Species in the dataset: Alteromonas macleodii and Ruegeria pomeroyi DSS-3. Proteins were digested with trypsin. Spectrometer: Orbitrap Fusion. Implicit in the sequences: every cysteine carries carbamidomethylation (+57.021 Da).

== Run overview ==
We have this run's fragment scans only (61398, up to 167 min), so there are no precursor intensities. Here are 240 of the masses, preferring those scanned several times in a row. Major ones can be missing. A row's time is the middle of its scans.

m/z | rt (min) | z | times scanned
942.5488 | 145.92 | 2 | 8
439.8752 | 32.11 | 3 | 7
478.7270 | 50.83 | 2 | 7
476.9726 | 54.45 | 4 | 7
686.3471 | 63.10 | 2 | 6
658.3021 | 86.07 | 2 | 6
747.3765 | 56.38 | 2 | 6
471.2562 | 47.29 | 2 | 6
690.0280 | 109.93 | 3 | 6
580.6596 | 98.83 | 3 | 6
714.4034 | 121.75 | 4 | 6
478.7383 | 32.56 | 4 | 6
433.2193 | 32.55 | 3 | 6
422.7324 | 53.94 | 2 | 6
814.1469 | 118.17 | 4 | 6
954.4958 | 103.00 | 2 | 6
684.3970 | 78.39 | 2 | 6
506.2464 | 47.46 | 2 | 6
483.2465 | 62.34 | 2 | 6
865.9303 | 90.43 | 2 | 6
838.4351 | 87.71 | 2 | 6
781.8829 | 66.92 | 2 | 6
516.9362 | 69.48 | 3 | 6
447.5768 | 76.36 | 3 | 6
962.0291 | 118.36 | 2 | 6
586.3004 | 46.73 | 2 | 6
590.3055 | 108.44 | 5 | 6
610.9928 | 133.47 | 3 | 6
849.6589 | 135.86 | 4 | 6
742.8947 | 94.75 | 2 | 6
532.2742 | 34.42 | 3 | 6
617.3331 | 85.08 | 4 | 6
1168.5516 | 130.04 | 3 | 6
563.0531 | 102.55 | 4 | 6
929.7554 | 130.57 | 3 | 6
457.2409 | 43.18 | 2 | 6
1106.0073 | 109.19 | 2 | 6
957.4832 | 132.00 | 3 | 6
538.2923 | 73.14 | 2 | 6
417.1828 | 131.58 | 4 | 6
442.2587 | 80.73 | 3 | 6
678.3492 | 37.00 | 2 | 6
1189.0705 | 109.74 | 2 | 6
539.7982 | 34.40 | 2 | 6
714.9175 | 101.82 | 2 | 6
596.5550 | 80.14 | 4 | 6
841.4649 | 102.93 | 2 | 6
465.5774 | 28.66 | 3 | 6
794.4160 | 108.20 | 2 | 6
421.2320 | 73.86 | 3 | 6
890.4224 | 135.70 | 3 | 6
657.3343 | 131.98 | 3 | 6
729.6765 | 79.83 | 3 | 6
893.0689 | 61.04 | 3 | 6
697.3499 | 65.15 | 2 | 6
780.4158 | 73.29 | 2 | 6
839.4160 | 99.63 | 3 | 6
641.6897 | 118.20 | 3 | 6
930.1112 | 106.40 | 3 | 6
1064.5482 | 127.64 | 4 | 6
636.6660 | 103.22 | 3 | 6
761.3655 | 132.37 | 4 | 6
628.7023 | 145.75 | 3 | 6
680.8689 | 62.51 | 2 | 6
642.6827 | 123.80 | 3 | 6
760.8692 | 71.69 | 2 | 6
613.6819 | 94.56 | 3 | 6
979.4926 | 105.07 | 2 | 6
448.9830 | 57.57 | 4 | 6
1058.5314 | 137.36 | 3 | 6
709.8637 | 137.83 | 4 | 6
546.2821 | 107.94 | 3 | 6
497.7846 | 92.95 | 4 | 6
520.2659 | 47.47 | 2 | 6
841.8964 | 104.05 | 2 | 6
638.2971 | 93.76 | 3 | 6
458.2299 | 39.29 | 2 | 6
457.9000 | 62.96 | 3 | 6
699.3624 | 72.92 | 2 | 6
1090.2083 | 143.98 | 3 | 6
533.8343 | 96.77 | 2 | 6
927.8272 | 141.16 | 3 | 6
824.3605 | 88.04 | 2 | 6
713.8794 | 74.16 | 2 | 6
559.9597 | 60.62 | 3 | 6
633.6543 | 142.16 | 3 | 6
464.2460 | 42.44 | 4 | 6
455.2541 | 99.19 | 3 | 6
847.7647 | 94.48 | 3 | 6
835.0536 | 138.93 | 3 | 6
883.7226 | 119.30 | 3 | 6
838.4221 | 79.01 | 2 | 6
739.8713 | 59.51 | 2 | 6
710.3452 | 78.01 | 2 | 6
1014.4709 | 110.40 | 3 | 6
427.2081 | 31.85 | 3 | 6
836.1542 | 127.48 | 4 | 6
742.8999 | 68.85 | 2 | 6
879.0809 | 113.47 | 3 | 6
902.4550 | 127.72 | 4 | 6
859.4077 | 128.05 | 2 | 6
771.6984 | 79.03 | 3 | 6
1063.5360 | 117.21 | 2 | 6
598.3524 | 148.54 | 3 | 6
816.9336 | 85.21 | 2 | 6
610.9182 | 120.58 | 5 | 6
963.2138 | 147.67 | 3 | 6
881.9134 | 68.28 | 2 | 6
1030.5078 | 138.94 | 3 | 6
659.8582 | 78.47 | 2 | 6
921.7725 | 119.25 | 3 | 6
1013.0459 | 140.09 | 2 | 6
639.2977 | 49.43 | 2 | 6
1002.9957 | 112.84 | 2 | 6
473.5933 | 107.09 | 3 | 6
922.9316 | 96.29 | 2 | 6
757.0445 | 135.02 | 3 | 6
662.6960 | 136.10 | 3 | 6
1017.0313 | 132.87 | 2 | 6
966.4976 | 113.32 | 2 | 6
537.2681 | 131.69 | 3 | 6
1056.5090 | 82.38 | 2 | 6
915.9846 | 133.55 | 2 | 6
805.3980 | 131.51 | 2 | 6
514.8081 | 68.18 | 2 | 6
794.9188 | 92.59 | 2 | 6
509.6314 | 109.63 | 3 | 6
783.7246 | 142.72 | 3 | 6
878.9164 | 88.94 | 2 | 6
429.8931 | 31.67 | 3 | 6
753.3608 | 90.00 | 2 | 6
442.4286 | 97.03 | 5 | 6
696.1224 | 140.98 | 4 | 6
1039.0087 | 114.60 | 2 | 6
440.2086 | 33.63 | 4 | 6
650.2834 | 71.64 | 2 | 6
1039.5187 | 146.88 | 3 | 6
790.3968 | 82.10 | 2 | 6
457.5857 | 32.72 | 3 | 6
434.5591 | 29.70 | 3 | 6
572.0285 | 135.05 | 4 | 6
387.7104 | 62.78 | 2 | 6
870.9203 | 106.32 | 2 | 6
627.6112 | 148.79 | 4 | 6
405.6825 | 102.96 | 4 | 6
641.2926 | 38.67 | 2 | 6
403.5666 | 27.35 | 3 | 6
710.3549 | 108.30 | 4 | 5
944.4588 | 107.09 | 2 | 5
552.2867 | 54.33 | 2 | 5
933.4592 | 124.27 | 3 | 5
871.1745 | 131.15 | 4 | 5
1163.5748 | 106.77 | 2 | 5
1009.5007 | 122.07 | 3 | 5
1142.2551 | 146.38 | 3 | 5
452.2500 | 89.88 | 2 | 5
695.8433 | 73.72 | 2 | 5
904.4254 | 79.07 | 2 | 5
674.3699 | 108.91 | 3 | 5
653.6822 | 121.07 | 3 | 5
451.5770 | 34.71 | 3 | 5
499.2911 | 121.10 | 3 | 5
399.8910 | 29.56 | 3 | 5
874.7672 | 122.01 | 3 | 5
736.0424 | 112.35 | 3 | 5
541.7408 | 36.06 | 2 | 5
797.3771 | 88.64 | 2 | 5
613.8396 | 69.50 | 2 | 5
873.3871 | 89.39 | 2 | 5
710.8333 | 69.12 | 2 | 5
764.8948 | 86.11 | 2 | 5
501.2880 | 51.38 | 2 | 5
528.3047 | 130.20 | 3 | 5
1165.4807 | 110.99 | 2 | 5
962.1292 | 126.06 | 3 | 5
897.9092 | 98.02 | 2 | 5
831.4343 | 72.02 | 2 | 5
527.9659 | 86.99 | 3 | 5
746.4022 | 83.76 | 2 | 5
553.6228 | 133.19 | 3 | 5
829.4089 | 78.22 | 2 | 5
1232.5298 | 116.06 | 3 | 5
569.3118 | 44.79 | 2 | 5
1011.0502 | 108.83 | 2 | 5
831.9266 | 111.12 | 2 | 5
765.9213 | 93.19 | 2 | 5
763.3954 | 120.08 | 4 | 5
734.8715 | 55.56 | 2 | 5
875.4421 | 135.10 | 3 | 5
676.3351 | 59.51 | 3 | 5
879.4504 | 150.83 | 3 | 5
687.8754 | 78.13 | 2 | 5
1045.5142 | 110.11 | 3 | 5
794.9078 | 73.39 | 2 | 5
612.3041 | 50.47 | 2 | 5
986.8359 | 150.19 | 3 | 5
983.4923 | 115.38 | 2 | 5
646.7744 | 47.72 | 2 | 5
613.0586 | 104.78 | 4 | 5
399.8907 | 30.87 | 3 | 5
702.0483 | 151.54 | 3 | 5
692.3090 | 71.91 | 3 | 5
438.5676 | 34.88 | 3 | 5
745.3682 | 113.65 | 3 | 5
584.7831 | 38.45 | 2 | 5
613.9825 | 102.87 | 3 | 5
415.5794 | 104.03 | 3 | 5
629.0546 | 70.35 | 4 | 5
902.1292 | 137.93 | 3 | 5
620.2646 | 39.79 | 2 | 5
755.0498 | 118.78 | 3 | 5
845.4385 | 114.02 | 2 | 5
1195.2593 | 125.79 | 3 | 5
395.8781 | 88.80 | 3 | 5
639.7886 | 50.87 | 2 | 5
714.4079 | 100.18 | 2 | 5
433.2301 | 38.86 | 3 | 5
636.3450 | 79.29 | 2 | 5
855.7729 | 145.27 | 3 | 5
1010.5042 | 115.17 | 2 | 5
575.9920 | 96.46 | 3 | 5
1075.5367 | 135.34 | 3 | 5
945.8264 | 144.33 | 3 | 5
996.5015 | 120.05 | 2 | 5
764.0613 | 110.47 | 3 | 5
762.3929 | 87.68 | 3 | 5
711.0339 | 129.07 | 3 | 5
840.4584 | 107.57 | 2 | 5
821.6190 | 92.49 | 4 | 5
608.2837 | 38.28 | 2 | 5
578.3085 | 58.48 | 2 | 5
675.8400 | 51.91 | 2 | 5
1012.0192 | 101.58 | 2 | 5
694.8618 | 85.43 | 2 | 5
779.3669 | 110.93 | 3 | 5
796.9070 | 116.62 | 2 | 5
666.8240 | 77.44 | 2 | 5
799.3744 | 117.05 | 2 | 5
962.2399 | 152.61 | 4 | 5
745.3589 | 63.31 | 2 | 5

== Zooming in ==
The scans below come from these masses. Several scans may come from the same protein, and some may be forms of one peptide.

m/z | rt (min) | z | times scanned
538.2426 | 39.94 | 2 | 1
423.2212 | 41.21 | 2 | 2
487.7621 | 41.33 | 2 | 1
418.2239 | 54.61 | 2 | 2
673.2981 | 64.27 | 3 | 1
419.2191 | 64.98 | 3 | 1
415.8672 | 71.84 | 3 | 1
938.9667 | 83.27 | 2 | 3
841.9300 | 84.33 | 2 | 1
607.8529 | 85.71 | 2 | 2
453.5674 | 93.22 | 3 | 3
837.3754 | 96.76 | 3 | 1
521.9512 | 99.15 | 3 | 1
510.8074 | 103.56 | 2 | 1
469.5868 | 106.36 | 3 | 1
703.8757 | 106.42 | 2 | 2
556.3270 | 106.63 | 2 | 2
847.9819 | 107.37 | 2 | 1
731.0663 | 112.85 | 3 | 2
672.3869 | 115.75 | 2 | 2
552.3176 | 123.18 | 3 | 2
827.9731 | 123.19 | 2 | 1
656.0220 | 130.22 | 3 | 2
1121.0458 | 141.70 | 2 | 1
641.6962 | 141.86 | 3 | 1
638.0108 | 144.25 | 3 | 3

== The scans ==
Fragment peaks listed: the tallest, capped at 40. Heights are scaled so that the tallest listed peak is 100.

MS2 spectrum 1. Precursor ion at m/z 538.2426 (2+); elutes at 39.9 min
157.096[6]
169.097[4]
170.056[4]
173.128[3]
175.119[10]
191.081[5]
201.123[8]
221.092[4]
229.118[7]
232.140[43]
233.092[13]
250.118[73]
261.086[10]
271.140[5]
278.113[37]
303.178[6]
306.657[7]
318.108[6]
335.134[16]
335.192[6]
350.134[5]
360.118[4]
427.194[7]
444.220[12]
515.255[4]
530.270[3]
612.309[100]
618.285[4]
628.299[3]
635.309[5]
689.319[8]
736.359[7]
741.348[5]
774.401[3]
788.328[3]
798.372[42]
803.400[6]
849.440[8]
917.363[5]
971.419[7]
Candidates, best first:
1. NYGEPAPDGR [near certain, 99%]
Peak annotations: int. PA 169.097, y1+ 175.119, int. YG 221.092, y2+ 232.140, a2+ 250.118, b2-NH3+ 261.086, b2+ 278.113, y6++ 306.657, b3-NH3+ 318.108, b3+ 335.134, int. YGE 350.134, y4-NH3+ 427.194, y4+ 444.220, y5+ 515.255, y6+ 612.309, y7+ 741.348, y8+ 798.372

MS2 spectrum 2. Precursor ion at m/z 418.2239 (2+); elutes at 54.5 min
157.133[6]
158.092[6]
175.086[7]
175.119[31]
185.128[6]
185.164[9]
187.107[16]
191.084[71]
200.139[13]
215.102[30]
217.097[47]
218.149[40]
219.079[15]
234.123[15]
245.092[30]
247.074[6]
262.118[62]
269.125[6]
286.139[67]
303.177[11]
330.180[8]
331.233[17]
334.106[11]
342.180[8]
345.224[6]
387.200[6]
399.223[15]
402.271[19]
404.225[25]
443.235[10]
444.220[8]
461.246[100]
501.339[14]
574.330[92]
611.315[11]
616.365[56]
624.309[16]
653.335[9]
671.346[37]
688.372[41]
Candidates, best first:
1. FNLGTQR [near certain, 99%]
Peak annotations: y1-NH3+ 158.092, y1+ 175.119, a2+ 234.123, b2-NH3+ 245.092, b2+ 262.118, y2+ 303.177, y3-NH3+ 387.200, y3+ 404.225, y4-H2O+ 443.235, y4-NH3+ 444.220, y4+ 461.246, y5+ 574.330, y6-NH3+ 671.346, y6+ 688.372

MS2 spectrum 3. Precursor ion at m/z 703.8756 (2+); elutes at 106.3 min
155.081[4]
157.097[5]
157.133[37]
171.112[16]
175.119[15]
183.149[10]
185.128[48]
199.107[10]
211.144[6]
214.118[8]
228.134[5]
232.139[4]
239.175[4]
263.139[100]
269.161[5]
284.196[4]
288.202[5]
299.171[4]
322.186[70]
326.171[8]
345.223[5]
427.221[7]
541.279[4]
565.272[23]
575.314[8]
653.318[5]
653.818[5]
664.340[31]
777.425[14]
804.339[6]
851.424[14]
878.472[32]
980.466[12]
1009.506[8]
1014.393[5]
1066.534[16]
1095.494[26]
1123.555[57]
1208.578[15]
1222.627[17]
Candidates, best first:
1. ALVGGMTIVGADFR [near certain, 99%]
Peak annotations: int. VG 157.097, a2+ 157.133, y1+ 175.119, b2+ 185.128, int. VGG 214.118, int. VGA 228.134, b3+ 284.196, y2+ 322.186, y5+ 565.272, y6+ 664.340, y7+ 777.425, y8+ 878.472, y9+ 1009.506, y10+ 1066.534, y11+ 1123.555, y12+ 1222.627

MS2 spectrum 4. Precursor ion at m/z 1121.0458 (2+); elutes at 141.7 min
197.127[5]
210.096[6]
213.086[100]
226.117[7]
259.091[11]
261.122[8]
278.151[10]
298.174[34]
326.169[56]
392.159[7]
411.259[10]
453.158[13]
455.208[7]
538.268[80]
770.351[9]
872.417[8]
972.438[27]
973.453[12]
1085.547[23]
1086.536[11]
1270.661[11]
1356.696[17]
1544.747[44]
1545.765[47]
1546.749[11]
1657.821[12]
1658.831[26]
Candidates, best first:
1. EEPDILGMSALLTTTMPYMK [very likely, 90%]
Peak annotations: int. PD 213.086, b2+ 259.091, y2-NH3+ 261.122, y2+ 278.151, int. PDI 326.169, int. MPY 392.159, b4-H2O+ 453.158, y4+ 538.268, y6+ 770.351, b9+ 972.438, y9+ 1085.547, y12+ 1356.696, y14+ 1544.747, y15+ 1657.821

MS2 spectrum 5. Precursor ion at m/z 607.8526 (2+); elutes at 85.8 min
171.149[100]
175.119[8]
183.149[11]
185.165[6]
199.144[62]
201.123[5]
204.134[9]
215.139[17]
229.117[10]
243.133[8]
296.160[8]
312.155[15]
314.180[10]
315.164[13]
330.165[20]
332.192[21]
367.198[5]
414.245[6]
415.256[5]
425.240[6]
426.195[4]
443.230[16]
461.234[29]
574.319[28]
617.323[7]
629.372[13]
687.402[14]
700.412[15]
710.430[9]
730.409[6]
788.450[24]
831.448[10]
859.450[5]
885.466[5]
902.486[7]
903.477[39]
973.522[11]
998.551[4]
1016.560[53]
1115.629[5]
Candidates, best first:
1. VVIDTLIEQGK [near certain, 99%]
Peak annotations: a2+ 171.149, b2+ 199.144, int. ID-CO 201.123, y2+ 204.134, int. TL 215.139, int. ID 229.117, int. IE 243.133, int. IDT-H2O 312.155, y3-H2O+ 314.180, y3-NH3+ 315.164, int. IDT 330.165, y3+ 332.192, y4+ 461.234, y5+ 574.319, y6+ 687.402, y7+ 788.450, y8-H2O+ 885.466, y8+ 903.477, y9-H2O+ 998.551, y9+ 1016.560, y10+ 1115.629

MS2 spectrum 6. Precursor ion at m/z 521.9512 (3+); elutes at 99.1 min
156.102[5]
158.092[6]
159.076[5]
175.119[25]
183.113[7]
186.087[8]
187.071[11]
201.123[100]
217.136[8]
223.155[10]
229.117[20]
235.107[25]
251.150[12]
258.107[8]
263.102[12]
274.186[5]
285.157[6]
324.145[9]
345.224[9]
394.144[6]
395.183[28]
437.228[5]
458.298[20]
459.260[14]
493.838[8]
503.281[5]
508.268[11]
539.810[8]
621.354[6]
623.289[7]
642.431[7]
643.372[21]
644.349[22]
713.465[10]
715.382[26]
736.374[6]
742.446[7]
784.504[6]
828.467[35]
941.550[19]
Candidates, best first:
1. DLAWHILAGQNAVR [near certain, 99%]
Peak annotations: y1-NH3+ 158.092, y1+ 175.119, int. GQ 186.087, a2+ 201.123, int. HI-CO 223.155, b2+ 229.117, int. HI 251.150, y2+ 274.186, int. NAV 285.157, int. WH 324.145, y3+ 345.224, int. AWH 395.183, int. WHI 437.228, y4+ 459.260, int. LAWH 508.268, y10++ 539.810, b5+ 623.289, y6+ 644.349, y7+ 715.382, b6+ 736.374, y8+ 828.467, y9+ 941.550
Likely also present: DFMLENAVGQPTIK, 3+, precursor 521.60. Ions: b2+ 263.102, b3+ 394.144, y4+ 458.298, y6+ 643.372, y7+ 742.446

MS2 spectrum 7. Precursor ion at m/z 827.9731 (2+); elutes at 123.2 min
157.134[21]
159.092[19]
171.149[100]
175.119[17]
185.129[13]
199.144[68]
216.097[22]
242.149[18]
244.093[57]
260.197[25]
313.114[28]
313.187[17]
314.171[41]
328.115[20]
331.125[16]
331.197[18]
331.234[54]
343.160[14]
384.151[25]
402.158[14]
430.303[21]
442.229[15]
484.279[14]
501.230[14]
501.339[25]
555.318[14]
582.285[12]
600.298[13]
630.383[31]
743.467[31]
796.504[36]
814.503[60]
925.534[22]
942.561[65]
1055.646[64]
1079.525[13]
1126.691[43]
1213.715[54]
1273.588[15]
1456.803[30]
Candidates, best first:
1. VVDQSALQAIEAVALK [near certain, 99%]
Peak annotations: int. AL-CO 157.134, a2+ 171.149, int. AL 185.129, b2+ 199.144, int. QS 216.097, int. LQ 242.149, int. DQ 244.093, y2+ 260.197, int. DQS-H2O 313.114, int. ALQ 313.187, b3+ 314.171, int. DQS 331.125, y3+ 331.234, int. VDQ 343.160, y4+ 430.303, b4+ 442.229, y5+ 501.339, b6-H2O+ 582.285, b6+ 600.298, y6+ 630.383, y7+ 743.467, y8+ 814.503, y9-NH3+ 925.534, y9+ 942.561, y10+ 1055.646, y11+ 1126.691, y12+ 1213.715, y14+ 1456.803

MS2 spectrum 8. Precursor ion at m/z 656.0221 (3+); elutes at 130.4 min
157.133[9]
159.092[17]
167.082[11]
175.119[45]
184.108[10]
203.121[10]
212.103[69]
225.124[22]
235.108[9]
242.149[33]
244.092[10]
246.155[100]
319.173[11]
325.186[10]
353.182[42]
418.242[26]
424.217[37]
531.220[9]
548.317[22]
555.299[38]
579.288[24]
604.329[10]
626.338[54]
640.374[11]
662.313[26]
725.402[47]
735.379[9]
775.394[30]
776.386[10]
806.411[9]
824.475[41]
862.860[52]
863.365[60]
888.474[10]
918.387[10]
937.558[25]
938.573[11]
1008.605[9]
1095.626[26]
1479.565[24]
Candidates, best first:
1. GVPNFGDALSALVVAHVSGR [near certain, 99%]
Peak annotations: y1+ 175.119, int. GDA 244.092, y3+ 319.173, y4+ 418.242, int. PNFGD 531.220, y11++ 548.317, y5+ 555.299, y6+ 626.338, y13++ 640.374, y7+ 725.402, y8+ 824.475, y9+ 937.558, y10+ 1008.605, y11+ 1095.626

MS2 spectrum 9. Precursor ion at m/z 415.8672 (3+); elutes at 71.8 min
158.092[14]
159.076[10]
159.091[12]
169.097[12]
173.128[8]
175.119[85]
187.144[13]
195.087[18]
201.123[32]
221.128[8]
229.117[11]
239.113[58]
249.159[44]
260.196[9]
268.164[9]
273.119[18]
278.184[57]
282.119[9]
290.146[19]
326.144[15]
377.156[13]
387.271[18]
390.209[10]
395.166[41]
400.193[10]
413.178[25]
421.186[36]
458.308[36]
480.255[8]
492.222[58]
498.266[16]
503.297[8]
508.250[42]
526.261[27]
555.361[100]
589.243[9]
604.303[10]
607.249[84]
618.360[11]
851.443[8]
Candidates, best first:
1. THSSILDAMDR [near certain, 99%]
Peak annotations: y1-NH3+ 158.092, int. SI-CO 173.128, y1+ 175.119, int. SI 201.123, int. LD 229.117, b2+ 239.113, y2-NH3+ 273.119, y2+ 290.146, b3+ 326.144, b4-H2O+ 395.166, b4+ 413.178, y3+ 421.186, y4+ 492.222, a5+ 498.266, b5-H2O+ 508.250, b5+ 526.261, y5-H2O+ 589.243, y5+ 607.249

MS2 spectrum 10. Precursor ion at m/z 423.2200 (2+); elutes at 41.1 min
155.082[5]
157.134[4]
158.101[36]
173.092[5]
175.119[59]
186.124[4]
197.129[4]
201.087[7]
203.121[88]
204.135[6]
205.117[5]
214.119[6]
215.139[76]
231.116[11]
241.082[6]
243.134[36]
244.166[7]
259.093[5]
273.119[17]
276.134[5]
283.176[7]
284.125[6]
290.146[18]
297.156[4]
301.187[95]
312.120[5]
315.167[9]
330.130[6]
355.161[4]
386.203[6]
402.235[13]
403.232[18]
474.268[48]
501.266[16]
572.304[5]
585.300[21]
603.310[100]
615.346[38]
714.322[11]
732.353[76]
Candidates, best first:
1. IEEAIDR [near certain, 99%]
Peak annotations: int. EA-CO 173.092, y1+ 175.119, int. EA 201.087, a2+ 215.139, int. EE-H2O 241.082, b2+ 243.134, int. EE 259.093, y2-NH3+ 273.119, y2+ 290.146, int. EEA-H2O 312.120, int. EEA 330.130, y3-NH3+ 386.203, y3+ 403.232, y4+ 474.268, y5-H2O+ 585.300, y5+ 603.310, y6+ 732.353

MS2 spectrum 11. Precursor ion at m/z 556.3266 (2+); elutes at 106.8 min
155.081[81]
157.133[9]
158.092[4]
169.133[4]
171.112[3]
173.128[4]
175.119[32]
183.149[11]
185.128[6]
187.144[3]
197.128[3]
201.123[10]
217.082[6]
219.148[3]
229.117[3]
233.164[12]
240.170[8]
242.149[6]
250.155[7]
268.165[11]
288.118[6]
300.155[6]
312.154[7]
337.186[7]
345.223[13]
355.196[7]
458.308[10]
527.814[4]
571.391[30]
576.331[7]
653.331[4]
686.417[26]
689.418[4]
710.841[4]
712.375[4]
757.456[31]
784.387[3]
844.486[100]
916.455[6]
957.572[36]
Candidates, best first:
1. GPLSADLLGLR [near certain, 99%]
Peak annotations: b2+ 155.081, y1-NH3+ 158.092, int. LG 171.112, int. LS-CO 173.128, y1+ 175.119, int. LS 201.123, int. DL 229.117, a3+ 240.170, b3-H2O+ 250.155, b3+ 268.165, int. ADL 300.155, b4-H2O+ 337.186, y3+ 345.223, b4+ 355.196, y4+ 458.308, y10++ 527.814, y5+ 571.391, y6+ 686.417, y7+ 757.456, y8+ 844.486, y9+ 957.572

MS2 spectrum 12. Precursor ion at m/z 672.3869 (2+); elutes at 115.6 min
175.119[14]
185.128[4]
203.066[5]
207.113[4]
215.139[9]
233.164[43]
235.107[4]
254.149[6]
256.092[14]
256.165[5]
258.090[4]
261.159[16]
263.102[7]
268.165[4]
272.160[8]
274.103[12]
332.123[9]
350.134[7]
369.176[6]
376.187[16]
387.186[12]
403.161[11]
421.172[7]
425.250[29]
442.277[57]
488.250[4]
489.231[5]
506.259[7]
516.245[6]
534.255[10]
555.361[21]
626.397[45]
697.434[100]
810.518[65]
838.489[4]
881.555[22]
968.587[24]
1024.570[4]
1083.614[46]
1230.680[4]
Candidates, best first:
1. LFDSAIAAIPGLR [near certain, 99%]
Peak annotations: y1+ 175.119, int. AI 185.128, int. DS 203.066, a2+ 233.164, int. FD-CO 235.107, int. SAI-H2O 254.149, int. DSA-H2O 256.092, int. AIA 256.165, b2+ 261.159, int. FD 263.102, int. IPG 268.165, int. SAI 272.160, int. DSA 274.103, int. FDS-H2O 332.123, int. FDS 350.134, b3+ 376.187, int. DSAI 387.186, int. FDSA 421.172, y4-NH3+ 425.250, y4+ 442.277, a5+ 506.259, b5-H2O+ 516.245, b5+ 534.255, y5+ 555.361, y6+ 626.397, y7+ 697.434, y8+ 810.518, y9+ 881.555, y10+ 968.587, y11+ 1083.614, y12+ 1230.680

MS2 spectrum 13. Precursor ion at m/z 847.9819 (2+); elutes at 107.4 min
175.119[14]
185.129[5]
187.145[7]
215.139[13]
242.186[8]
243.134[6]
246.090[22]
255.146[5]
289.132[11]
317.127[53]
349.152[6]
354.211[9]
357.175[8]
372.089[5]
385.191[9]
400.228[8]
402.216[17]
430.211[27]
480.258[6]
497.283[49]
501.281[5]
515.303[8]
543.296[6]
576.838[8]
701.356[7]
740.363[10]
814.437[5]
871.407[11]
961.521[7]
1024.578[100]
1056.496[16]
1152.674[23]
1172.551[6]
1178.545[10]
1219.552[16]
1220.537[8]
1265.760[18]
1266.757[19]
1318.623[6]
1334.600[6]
Candidates, best first:
1. GGMAILKPLLAETGAPR [near certain, 99%]
Peak annotations: y1+ 175.119, int. AI 185.129, int. LK 242.186, b3+ 246.090, y2-NH3+ 255.146, a4+ 289.132, b4+ 317.127, y4+ 400.228, a5+ 402.216, b5+ 430.211, y5+ 501.281, a6+ 515.303, b6+ 543.296, y11++ 576.838, y7+ 701.356, y8+ 814.437, y10+ 1024.578, y11+ 1152.674, y12+ 1265.760, y12+ 13C 1266.757
Likely also present: LENLEESQVALVYGQMNEPPGAR, 3+, precursor 848.75. Ions: b2+ 243.134, b3+ 357.175, y5+ 497.283, y7+ 740.363, y8+ 871.407, y11+ 1219.552, y12+ 1318.623

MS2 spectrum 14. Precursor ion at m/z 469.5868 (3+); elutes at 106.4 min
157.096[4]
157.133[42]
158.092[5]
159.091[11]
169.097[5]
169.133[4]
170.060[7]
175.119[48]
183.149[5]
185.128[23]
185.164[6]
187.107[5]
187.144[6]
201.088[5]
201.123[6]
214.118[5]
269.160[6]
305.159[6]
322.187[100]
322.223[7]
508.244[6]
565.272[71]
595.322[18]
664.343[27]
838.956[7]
Same neutral mass as scan 3, at another charge and at about the same time. The peaks in common include scan 3's b2+, y1+, y2+, y5+ and y6+.
Candidates, best first:
1. ALVGGMTIVGADFR [very likely, 90%]
Peak annotations: int. VG 157.096, a2+ 157.133, y1-NH3+ 158.092, y1+ 175.119, b2+ 185.128, int. VGG 214.118, y2-NH3+ 305.159, y2+ 322.187, y5+ 565.272, y6+ 664.343

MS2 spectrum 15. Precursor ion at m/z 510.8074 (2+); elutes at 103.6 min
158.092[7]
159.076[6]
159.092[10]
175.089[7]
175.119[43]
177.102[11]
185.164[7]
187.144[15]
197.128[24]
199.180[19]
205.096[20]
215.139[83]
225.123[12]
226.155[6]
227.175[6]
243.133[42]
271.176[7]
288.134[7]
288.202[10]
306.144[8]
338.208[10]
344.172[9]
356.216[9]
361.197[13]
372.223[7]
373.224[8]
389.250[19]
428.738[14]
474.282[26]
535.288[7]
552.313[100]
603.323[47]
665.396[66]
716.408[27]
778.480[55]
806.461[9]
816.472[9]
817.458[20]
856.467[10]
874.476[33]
Candidates, best first:
1. ELLIYTLR [near certain, 99%]
Peak annotations: y1-NH3+ 158.092, y1+ 175.119, int. LL-CO 199.180, a2+ 215.139, b2-H2O+ 225.123, int. LL 227.175, b2+ 243.133, y2-NH3+ 271.176, y2+ 288.202, b3-H2O+ 338.208, b3+ 356.216, y3-NH3+ 372.223, y3+ 389.250, y4-NH3+ 535.288, y4+ 552.313, y5+ 665.396, y6+ 778.480
Likely also present: FGTLEIWR, 2+, precursor 511.28. Ions: b2+ 205.096, b3+ 306.144, y2+ 361.197, y3+ 474.282, y4+ 603.323, y5+ 716.408, y6+ 817.458, y7+ 874.476

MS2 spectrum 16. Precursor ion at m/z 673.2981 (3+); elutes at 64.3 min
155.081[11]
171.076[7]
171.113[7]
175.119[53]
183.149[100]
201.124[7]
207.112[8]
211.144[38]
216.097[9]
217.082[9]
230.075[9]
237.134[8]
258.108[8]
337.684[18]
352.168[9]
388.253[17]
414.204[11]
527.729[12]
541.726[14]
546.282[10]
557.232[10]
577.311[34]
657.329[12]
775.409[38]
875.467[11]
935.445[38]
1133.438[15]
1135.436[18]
Candidates, best first:
1. EHHGLQCGYCTPGMITR with an M+1 precursor [very likely, 90%]
Peak annotations: y1+ 175.119, y6++ 337.684, b9++ 541.726, y5+ 577.311, y6-NH3+ 657.329, y7+ 775.409, y8+ 935.445

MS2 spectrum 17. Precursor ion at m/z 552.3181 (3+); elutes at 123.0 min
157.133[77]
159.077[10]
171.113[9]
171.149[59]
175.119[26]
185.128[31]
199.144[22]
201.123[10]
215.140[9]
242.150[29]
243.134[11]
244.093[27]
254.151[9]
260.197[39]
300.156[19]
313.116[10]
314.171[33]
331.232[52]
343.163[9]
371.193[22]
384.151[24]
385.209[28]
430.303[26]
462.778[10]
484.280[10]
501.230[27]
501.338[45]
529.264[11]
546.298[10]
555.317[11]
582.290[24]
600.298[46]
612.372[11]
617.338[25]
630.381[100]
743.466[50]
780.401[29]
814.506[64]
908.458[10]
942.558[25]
The same neutral mass as scan 7, at another charge and at about the same time. The peaks in common include scan 7's y2+, y3+, y4+, y5+, y6+, y7+, y8+ and y9+.
Candidates, best first:
1. VVDQSALQAIEAVALK [near certain, 99%]
Peak annotations: int. AL-CO 157.133, int. SA 159.077, int. AV 171.113, a2+ 171.149, int. AL 185.128, b2+ 199.144, int. IE-CO 215.140, int. LQ 242.150, int. IE 243.134, int. DQ 244.093, y2+ 260.197, int. EAV 300.156, b3+ 314.171, y3+ 331.232, int. VDQ 343.163, int. EAVA 371.193, int. AIEA 385.209, y4+ 430.303, y9-H2O++ 462.778, y5+ 501.338, b5+ 529.264, b6-H2O+ 582.290, b6+ 600.298, y6-H2O+ 612.372, y6+ 630.381, y7+ 743.466, y8+ 814.506, y9+ 942.558

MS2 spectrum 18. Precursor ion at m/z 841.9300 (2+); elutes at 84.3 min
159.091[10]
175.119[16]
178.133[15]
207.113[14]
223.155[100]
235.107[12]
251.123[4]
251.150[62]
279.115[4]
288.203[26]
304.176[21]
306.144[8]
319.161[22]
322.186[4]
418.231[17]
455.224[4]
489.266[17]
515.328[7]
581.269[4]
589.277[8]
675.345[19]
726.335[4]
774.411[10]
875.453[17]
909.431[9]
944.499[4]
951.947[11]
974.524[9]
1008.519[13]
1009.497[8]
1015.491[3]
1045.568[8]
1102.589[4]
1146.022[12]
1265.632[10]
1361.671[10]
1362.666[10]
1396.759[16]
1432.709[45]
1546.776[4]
Candidates, best first: no confident match

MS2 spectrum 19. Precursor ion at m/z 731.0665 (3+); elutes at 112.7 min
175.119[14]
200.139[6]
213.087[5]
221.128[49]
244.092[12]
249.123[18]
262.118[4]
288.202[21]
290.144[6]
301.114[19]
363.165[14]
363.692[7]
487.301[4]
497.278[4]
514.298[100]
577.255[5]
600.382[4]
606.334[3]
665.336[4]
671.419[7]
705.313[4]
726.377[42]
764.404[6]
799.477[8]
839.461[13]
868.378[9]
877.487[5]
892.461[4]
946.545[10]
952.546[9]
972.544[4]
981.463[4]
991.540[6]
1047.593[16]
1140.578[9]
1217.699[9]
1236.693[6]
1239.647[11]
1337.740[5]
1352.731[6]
Candidates, best first:
1. TFNIAGLHTGQVIIPDPELR [near certain, 99%]
Peak annotations: y1+ 175.119, int. PD 213.087, a2+ 221.128, b2+ 249.123, int. FN 262.118, y2+ 288.202, b3+ 363.165, y6++ 363.692, y4+ 514.298, y6+ 726.377, y7+ 839.461, y8+ 952.546, b11+ 1140.578, y11+ 1236.693, b12+ 1239.647, y12+ 1337.740, b13+ 1352.731

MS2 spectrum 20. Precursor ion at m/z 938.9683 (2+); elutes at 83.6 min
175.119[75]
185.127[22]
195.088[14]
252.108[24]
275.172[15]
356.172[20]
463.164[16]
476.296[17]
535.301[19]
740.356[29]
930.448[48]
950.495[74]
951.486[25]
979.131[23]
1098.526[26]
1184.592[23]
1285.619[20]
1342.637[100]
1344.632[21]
Candidates, best first:
1. IAVNHGTSFGTGGENFLR [very likely, 90%]
Peak annotations: y1+ 175.119, b2+ 185.127, int. HG 195.088, int. NH 252.108, b5+ 535.301, y14++ 740.356, precursor-NH3++ 930.448, y12+ 1285.619, y13+ 1342.637

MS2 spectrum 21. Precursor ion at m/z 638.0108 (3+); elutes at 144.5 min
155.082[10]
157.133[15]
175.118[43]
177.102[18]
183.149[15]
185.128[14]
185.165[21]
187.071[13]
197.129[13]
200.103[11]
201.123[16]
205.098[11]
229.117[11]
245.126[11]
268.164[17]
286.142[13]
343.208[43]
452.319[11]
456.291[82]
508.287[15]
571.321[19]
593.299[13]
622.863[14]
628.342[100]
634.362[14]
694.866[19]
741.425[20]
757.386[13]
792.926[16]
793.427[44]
Candidates, best first:
1. GFGDPGLLVSDLLGDLPAR [very likely, 90%]
Peak annotations: int. PG 155.082, y1+ 175.118, a2+ 177.102, int. DL-CO 201.123, b2+ 205.098, int. DL 229.117, int. PGL 268.164, int. LGD 286.142, y3+ 343.208, y4+ 456.291, y5+ 571.321, y6+ 628.342, y7+ 741.425, b8+ 757.386

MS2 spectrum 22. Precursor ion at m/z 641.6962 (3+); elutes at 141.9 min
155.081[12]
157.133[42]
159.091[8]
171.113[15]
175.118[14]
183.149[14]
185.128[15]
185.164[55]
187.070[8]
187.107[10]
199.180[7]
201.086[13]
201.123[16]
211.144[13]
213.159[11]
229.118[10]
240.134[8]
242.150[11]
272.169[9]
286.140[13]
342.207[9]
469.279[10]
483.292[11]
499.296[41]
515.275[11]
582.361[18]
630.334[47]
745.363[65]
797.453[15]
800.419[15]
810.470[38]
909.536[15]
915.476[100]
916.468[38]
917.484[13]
Candidates, best first:
1. LVGAGALLDVVGIDMGGLRP [near certain, 99%]
Peak annotations: int. AL-CO 157.133, int. GI 171.113, int. AL 185.128, a2+ 185.164, int. LD-CO 201.123, b2+ 213.159, int. LD 229.118, int. GAL 242.150, y2+ 272.169, int. GID 286.140, b6+ 469.279, y5+ 499.296, b7+ 582.361, y6+ 630.334, y7+ 745.363, b9+ 810.470, b10+ 909.536, y9+ 915.476

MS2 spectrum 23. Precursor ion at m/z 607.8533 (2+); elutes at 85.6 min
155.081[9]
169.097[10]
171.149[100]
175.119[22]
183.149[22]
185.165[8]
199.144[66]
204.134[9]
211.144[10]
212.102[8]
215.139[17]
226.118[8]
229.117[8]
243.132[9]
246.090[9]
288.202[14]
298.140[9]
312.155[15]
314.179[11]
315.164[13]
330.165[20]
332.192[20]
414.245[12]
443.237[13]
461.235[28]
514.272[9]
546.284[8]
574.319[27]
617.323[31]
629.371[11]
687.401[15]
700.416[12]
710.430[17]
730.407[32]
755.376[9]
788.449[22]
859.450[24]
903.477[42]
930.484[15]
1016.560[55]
Same precursor as scan 5 and at about the same time. Recurring here: scan 5's y2+, y3+, y4+, y5+, y6+, y7+, y8+ and y9+.
Candidates, best first:
1. VVIDTLIEQGK [near certain, 99%]
Peak annotations: a2+ 171.149, b2+ 199.144, y2+ 204.134, int. TL 215.139, int. ID 229.117, int. IE 243.132, int. IDT-H2O 312.155, y3-H2O+ 314.179, y3-NH3+ 315.164, int. IDT 330.165, y3+ 332.192, y8-H2O++ 443.237, y4+ 461.235, y5+ 574.319, y6+ 687.401, y7+ 788.449, y8+ 903.477, y9+ 1016.560
Likely also present: AGGPAEIAEELR, 2+, precursor 606.81. Ions: y1+ 175.119, y2+ 288.202, y4+ 546.284, y5+ 617.323, y6+ 730.407, y7+ 859.450, y8+ 930.484

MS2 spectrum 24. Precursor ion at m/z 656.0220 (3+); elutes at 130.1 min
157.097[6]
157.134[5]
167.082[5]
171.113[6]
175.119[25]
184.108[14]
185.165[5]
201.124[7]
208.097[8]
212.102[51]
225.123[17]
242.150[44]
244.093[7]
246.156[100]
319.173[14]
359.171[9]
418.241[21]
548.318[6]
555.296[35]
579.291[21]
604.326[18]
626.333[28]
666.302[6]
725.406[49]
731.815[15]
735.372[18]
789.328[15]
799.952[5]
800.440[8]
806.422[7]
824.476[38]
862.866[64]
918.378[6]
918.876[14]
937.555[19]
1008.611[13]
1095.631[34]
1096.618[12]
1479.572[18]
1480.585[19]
The same precursor as scan 8 and at about the same time. The peaks in common include that scan's y4+, y5+, y6+, y7+, y8+, y9+, y11+ and y11++.
Candidates, best first:
1. GVPNFGDALSALVVAHVSGR [near certain, 99%]
Peak annotations: b2+ 157.097, y1+ 175.119, int. GDA 244.093, y3+ 319.173, int. PNF 359.171, y4+ 418.241, y11++ 548.318, y5+ 555.296, y6+ 626.333, y7+ 725.406, y8+ 824.476, y9+ 937.555, y11+ 1095.631

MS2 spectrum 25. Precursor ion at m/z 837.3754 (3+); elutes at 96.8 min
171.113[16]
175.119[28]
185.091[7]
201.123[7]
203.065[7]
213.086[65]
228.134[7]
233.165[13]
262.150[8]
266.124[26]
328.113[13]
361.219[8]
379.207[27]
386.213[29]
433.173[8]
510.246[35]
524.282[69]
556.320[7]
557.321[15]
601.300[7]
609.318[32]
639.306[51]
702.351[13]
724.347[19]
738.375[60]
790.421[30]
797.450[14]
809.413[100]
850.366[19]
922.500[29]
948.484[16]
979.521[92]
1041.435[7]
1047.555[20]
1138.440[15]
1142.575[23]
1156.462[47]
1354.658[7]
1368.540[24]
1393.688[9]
Candidates, best first:
1. AGHLMVDSDDDPDYGLAVDYSVR [near certain, 99%]
Peak annotations: int. GL 171.113, y1+ 175.119, int. DP-CO 185.091, int. DS 203.065, int. DP 213.086, b3+ 266.124, int. DDP 328.113, y3+ 361.219, b4+ 379.207, int. MVDS 433.173, b5+ 510.246, y4+ 524.282, b6+ 609.318, y5+ 639.306, b7+ 724.347, y6+ 738.375, y7+ 809.413, y15++ 850.366, y8+ 922.500, y9+ 979.521, b10+ 1041.435, b11-H2O+ 1138.440, y10+ 1142.575, b11+ 1156.462, y12+ 1354.658, b13+ 1368.540

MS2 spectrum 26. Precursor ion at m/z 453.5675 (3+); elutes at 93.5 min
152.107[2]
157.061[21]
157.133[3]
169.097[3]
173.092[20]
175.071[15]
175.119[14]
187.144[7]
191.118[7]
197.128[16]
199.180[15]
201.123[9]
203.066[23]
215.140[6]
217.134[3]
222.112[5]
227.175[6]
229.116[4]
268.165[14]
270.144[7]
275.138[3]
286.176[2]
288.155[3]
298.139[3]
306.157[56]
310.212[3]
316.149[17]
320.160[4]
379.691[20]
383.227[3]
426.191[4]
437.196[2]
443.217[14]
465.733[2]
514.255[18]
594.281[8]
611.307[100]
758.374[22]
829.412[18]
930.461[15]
Candidates, best first:
1. SDLLTAFPAHMR [near certain, 99%]
Peak annotations: int. PA 169.097, int. TA 173.092, a2+ 175.071, y1+ 175.119, int. LT-CO 187.144, int. LT-H2O 197.128, int. LL-CO 199.180, int. DL-CO 201.123, b2+ 203.066, int. LT 215.140, y3++ 222.112, int. LL 227.175, int. DL 229.116, int. LTA-H2O 268.165, int. LTA 286.176, a3+ 288.155, b3-H2O+ 298.139, y2+ 306.157, b3+ 316.149, int. TAF 320.160, y6++ 379.691, y3-NH3+ 426.191, int. PAHM 437.196, y3+ 443.217, y8++ 465.733, y4+ 514.255, y5-NH3+ 594.281, y5+ 611.307, y6+ 758.374, y7+ 829.412, y8+ 930.461

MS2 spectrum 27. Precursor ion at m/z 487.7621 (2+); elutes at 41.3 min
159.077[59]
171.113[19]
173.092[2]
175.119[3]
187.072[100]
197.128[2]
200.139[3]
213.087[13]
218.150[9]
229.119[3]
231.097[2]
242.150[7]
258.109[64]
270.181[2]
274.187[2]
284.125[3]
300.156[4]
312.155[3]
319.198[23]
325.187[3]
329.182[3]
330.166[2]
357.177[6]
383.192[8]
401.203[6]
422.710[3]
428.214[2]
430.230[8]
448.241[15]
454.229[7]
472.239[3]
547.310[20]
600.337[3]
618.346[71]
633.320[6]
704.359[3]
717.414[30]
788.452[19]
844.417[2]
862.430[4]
Candidates, best first:
1. DAAVAVETAK [near certain, 99%]
Peak annotations: a2+ 159.077, int. AV 171.113, int. TA 173.092, b2+ 187.072, y2-H2O+ 200.139, int. ET-H2O 213.087, y2+ 218.150, int. VE 229.119, int. ET 231.097, int. AAV 242.150, b3+ 258.109, int. VAV 270.181, int. AVE 300.156, int. VET-H2O 312.155, y3+ 319.198, a4+ 329.182, int. VET 330.166, b4+ 357.177, int. AVET 401.203, b5+ 428.214, y4-H2O+ 430.230, y4+ 448.241, y5+ 547.310, y6-H2O+ 600.337, y6+ 618.346, y7+ 717.414, y8+ 788.452

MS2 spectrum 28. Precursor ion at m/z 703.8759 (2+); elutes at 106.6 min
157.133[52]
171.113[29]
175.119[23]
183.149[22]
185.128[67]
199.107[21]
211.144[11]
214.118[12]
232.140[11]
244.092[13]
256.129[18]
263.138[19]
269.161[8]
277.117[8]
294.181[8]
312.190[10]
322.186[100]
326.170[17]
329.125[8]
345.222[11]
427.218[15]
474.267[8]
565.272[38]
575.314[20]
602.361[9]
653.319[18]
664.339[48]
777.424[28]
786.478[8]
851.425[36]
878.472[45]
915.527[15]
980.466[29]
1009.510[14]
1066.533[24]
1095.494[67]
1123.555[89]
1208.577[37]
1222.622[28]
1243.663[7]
The same precursor as scan 3 and at about the same time. Shared peaks include scan 3's y5+, y6+, y7+, y8+, y9+, y10+, y11+ and y12+.
Candidates, best first:
1. ALVGGMTIVGADFR [near certain, 99%]
Peak annotations: a2+ 157.133, y1+ 175.119, b2+ 185.128, int. VGG 214.118, int. GAD 244.092, y2+ 322.186, y5+ 565.272, y6+ 664.339, y7+ 777.424, y8+ 878.472, y9+ 1009.510, y10+ 1066.533, y11+ 1123.555, y12+ 1222.622

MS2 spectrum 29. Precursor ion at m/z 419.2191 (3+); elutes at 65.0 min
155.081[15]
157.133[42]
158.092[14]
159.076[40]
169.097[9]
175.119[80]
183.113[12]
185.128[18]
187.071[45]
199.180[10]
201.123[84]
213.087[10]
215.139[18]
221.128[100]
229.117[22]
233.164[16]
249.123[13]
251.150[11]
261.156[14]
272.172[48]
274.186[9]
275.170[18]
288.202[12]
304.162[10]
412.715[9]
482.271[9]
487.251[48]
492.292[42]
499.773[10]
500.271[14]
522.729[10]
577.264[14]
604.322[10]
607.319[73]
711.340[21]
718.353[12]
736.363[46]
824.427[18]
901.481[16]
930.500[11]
Candidates, best first:
1. GEAPGGYLHLNK [very likely, 90%]
Peak annotations: a2+ 159.076, b2+ 187.071, y2+ 261.156, y9++ 499.773, y8+ 901.481
Likely also present: TFAIISHPDAGK, 3+, precursor 419.56. Ions: b2+ 249.123, y3+ 275.170, y5+ 487.251, y7+ 711.340, y8+ 824.427

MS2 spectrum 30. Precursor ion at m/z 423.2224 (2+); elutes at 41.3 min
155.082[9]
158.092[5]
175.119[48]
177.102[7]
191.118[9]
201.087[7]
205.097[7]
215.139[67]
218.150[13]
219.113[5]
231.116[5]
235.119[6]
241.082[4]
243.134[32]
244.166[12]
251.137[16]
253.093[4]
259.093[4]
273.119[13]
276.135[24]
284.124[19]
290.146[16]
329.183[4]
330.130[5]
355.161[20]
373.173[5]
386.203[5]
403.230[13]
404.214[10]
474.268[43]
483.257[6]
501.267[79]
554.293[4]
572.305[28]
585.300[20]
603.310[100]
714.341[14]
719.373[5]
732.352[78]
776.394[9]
The same precursor as scan 10 and at about the same time. Shared peaks include that scan's b2+, y1+, y2+, y3+, y4+, y5+ and y6+.
Candidates, best first:
1. IEEAIDR [near certain, 99%]
Peak annotations: y1-NH3+ 158.092, y1+ 175.119, int. EA 201.087, a2+ 215.139, int. EE-H2O 241.082, b2+ 243.134, int. EE 259.093, y2-NH3+ 273.119, y2+ 290.146, int. EEA 330.130, y3-NH3+ 386.203, y3+ 403.230, y4+ 474.268, y5-H2O+ 585.300, y5+ 603.310, y6-H2O+ 714.341, y6+ 732.352
Likely also present: AGFAPGEAK, 2+, precursor 424.22. Ions: y2+ 218.150, b3+ 276.135, y4+ 404.214, y5+ 501.267, y6+ 572.305, y7+ 719.373, y8+ 776.394

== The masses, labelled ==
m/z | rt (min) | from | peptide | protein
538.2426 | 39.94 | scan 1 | NYGEPAPDGR | ExoV domain protein (Q5LRV4)
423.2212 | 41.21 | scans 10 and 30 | IEEAIDR | cysteine-S-conjugate beta-lyase (Q5LNI4)
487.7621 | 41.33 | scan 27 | DAAVAVETAK | Corrinoid methyltransferase protein, putative (Q5LRG8)
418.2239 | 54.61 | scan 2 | FNLGTQR | cysteine-S-conjugate beta-lyase (Q5LNI4)
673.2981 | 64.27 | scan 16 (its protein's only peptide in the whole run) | EHHGLQCGYCTPGMITR with an M+1 precursor | coxS-2 (rests on one peptide)
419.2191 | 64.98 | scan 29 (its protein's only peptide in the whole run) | GEAPGGYLHLNK | Selenium-binding protein, putative (Q5LQV6) (rests on one peptide)
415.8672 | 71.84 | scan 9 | THSSILDAMDR | aspC-3
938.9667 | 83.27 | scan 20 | IAVNHGTSFGTGGENFLR | cysteine-S-conjugate beta-lyase (Q5LNI4)
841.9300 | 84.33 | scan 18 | unknown | -
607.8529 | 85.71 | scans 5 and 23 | VVIDTLIEQGK | Corrinoid methyltransferase protein, putative (Q5LRG8)
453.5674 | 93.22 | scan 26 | SDLLTAFPAHMR | ExoV domain protein (Q5LRV4)
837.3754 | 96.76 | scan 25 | AGHLMVDSDDDPDYGLAVDYSVR | Sulfate transporter family protein (Q5LNZ4)
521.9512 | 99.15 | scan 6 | DLAWHILAGQNAVR | aspC-3
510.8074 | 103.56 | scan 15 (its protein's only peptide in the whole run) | ELLIYTLR | coxS-2 (rests on one peptide)
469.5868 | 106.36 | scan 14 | ALVGGMTIVGADFR | Corrinoid methyltransferase protein, putative (Q5LRG8)
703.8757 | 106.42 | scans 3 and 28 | ALVGGMTIVGADFR | Corrinoid methyltransferase protein, putative (Q5LRG8)
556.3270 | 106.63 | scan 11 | GPLSADLLGLR | ExoV domain protein (Q5LRV4)
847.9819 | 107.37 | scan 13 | GGMAILKPLLAETGAPR | Corrinoid methyltransferase protein, putative (Q5LRG8)
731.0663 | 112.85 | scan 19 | TFNIAGLHTGQVIIPDPELR | cysteine-S-conjugate beta-lyase (Q5LNI4)
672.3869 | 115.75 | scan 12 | LFDSAIAAIPGLR | cysteine-S-conjugate beta-lyase (Q5LNI4)
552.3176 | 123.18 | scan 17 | VVDQSALQAIEAVALK | Sulfate transporter family protein (Q5LNZ4)
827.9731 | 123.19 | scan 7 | VVDQSALQAIEAVALK | Sulfate transporter family protein (Q5LNZ4)
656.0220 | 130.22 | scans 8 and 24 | GVPNFGDALSALVVAHVSGR | ExoV domain protein (Q5LRV4)
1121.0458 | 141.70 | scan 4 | EEPDILGMSALLTTTMPYMK | Corrinoid methyltransferase protein, putative (Q5LRG8)
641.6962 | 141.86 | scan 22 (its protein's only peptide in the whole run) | LVGAGALLDVVGIDMGGLRP | hutH (rests on one peptide)
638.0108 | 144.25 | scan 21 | GFGDPGLLVSDLLGDLPAR | ExoV domain protein (Q5LRV4)

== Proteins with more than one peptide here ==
- Scans 1, 8, 11, 21, 24 and 26: 5 peptides of ExoV domain protein (SPO2019, Q5LRV4). These scans cover residues 16-35, 60-69, 98-108, 111-129 and 254-265 of its 278 residues.
- Scans 2, 10, 12, 19, 20 and 30: 5 peptides of cysteine-S-conjugate beta-lyase (SPO3220, Q5LNI4). These scans cover residues 236-255, 302-314, 348-372 and 375-381 of its 390 residues.
- Scans 3, 4, 5, 13, 14, 23, 27 and 28: 5 peptides of Corrinoid methyltransferase protein, putative (SPO2160, Q5LRG8). These scans cover residues 54-67, 85-101, 152-182 and 211-220 of its 232 residues.
- Scans 6 and 9: 2 peptides of aspartate transaminase (aspC-3, Q5LRJ5). These scans cover residues 46-56 and 300-313 of its 395 residues.
- Scans 7, 17 and 25: 2 peptides of Sulfate transporter family protein (SPO3058, Q5LNZ4). These scans cover residues 476-491 and 515-537 of its 544 residues.
- Scans 15 and 16: 2 peptides of Carbon monoxide dehydrogenase, small subunit (coxS-2, Q5LQT8). These scans cover residues 24-31 and 96-112 of its 164 residues.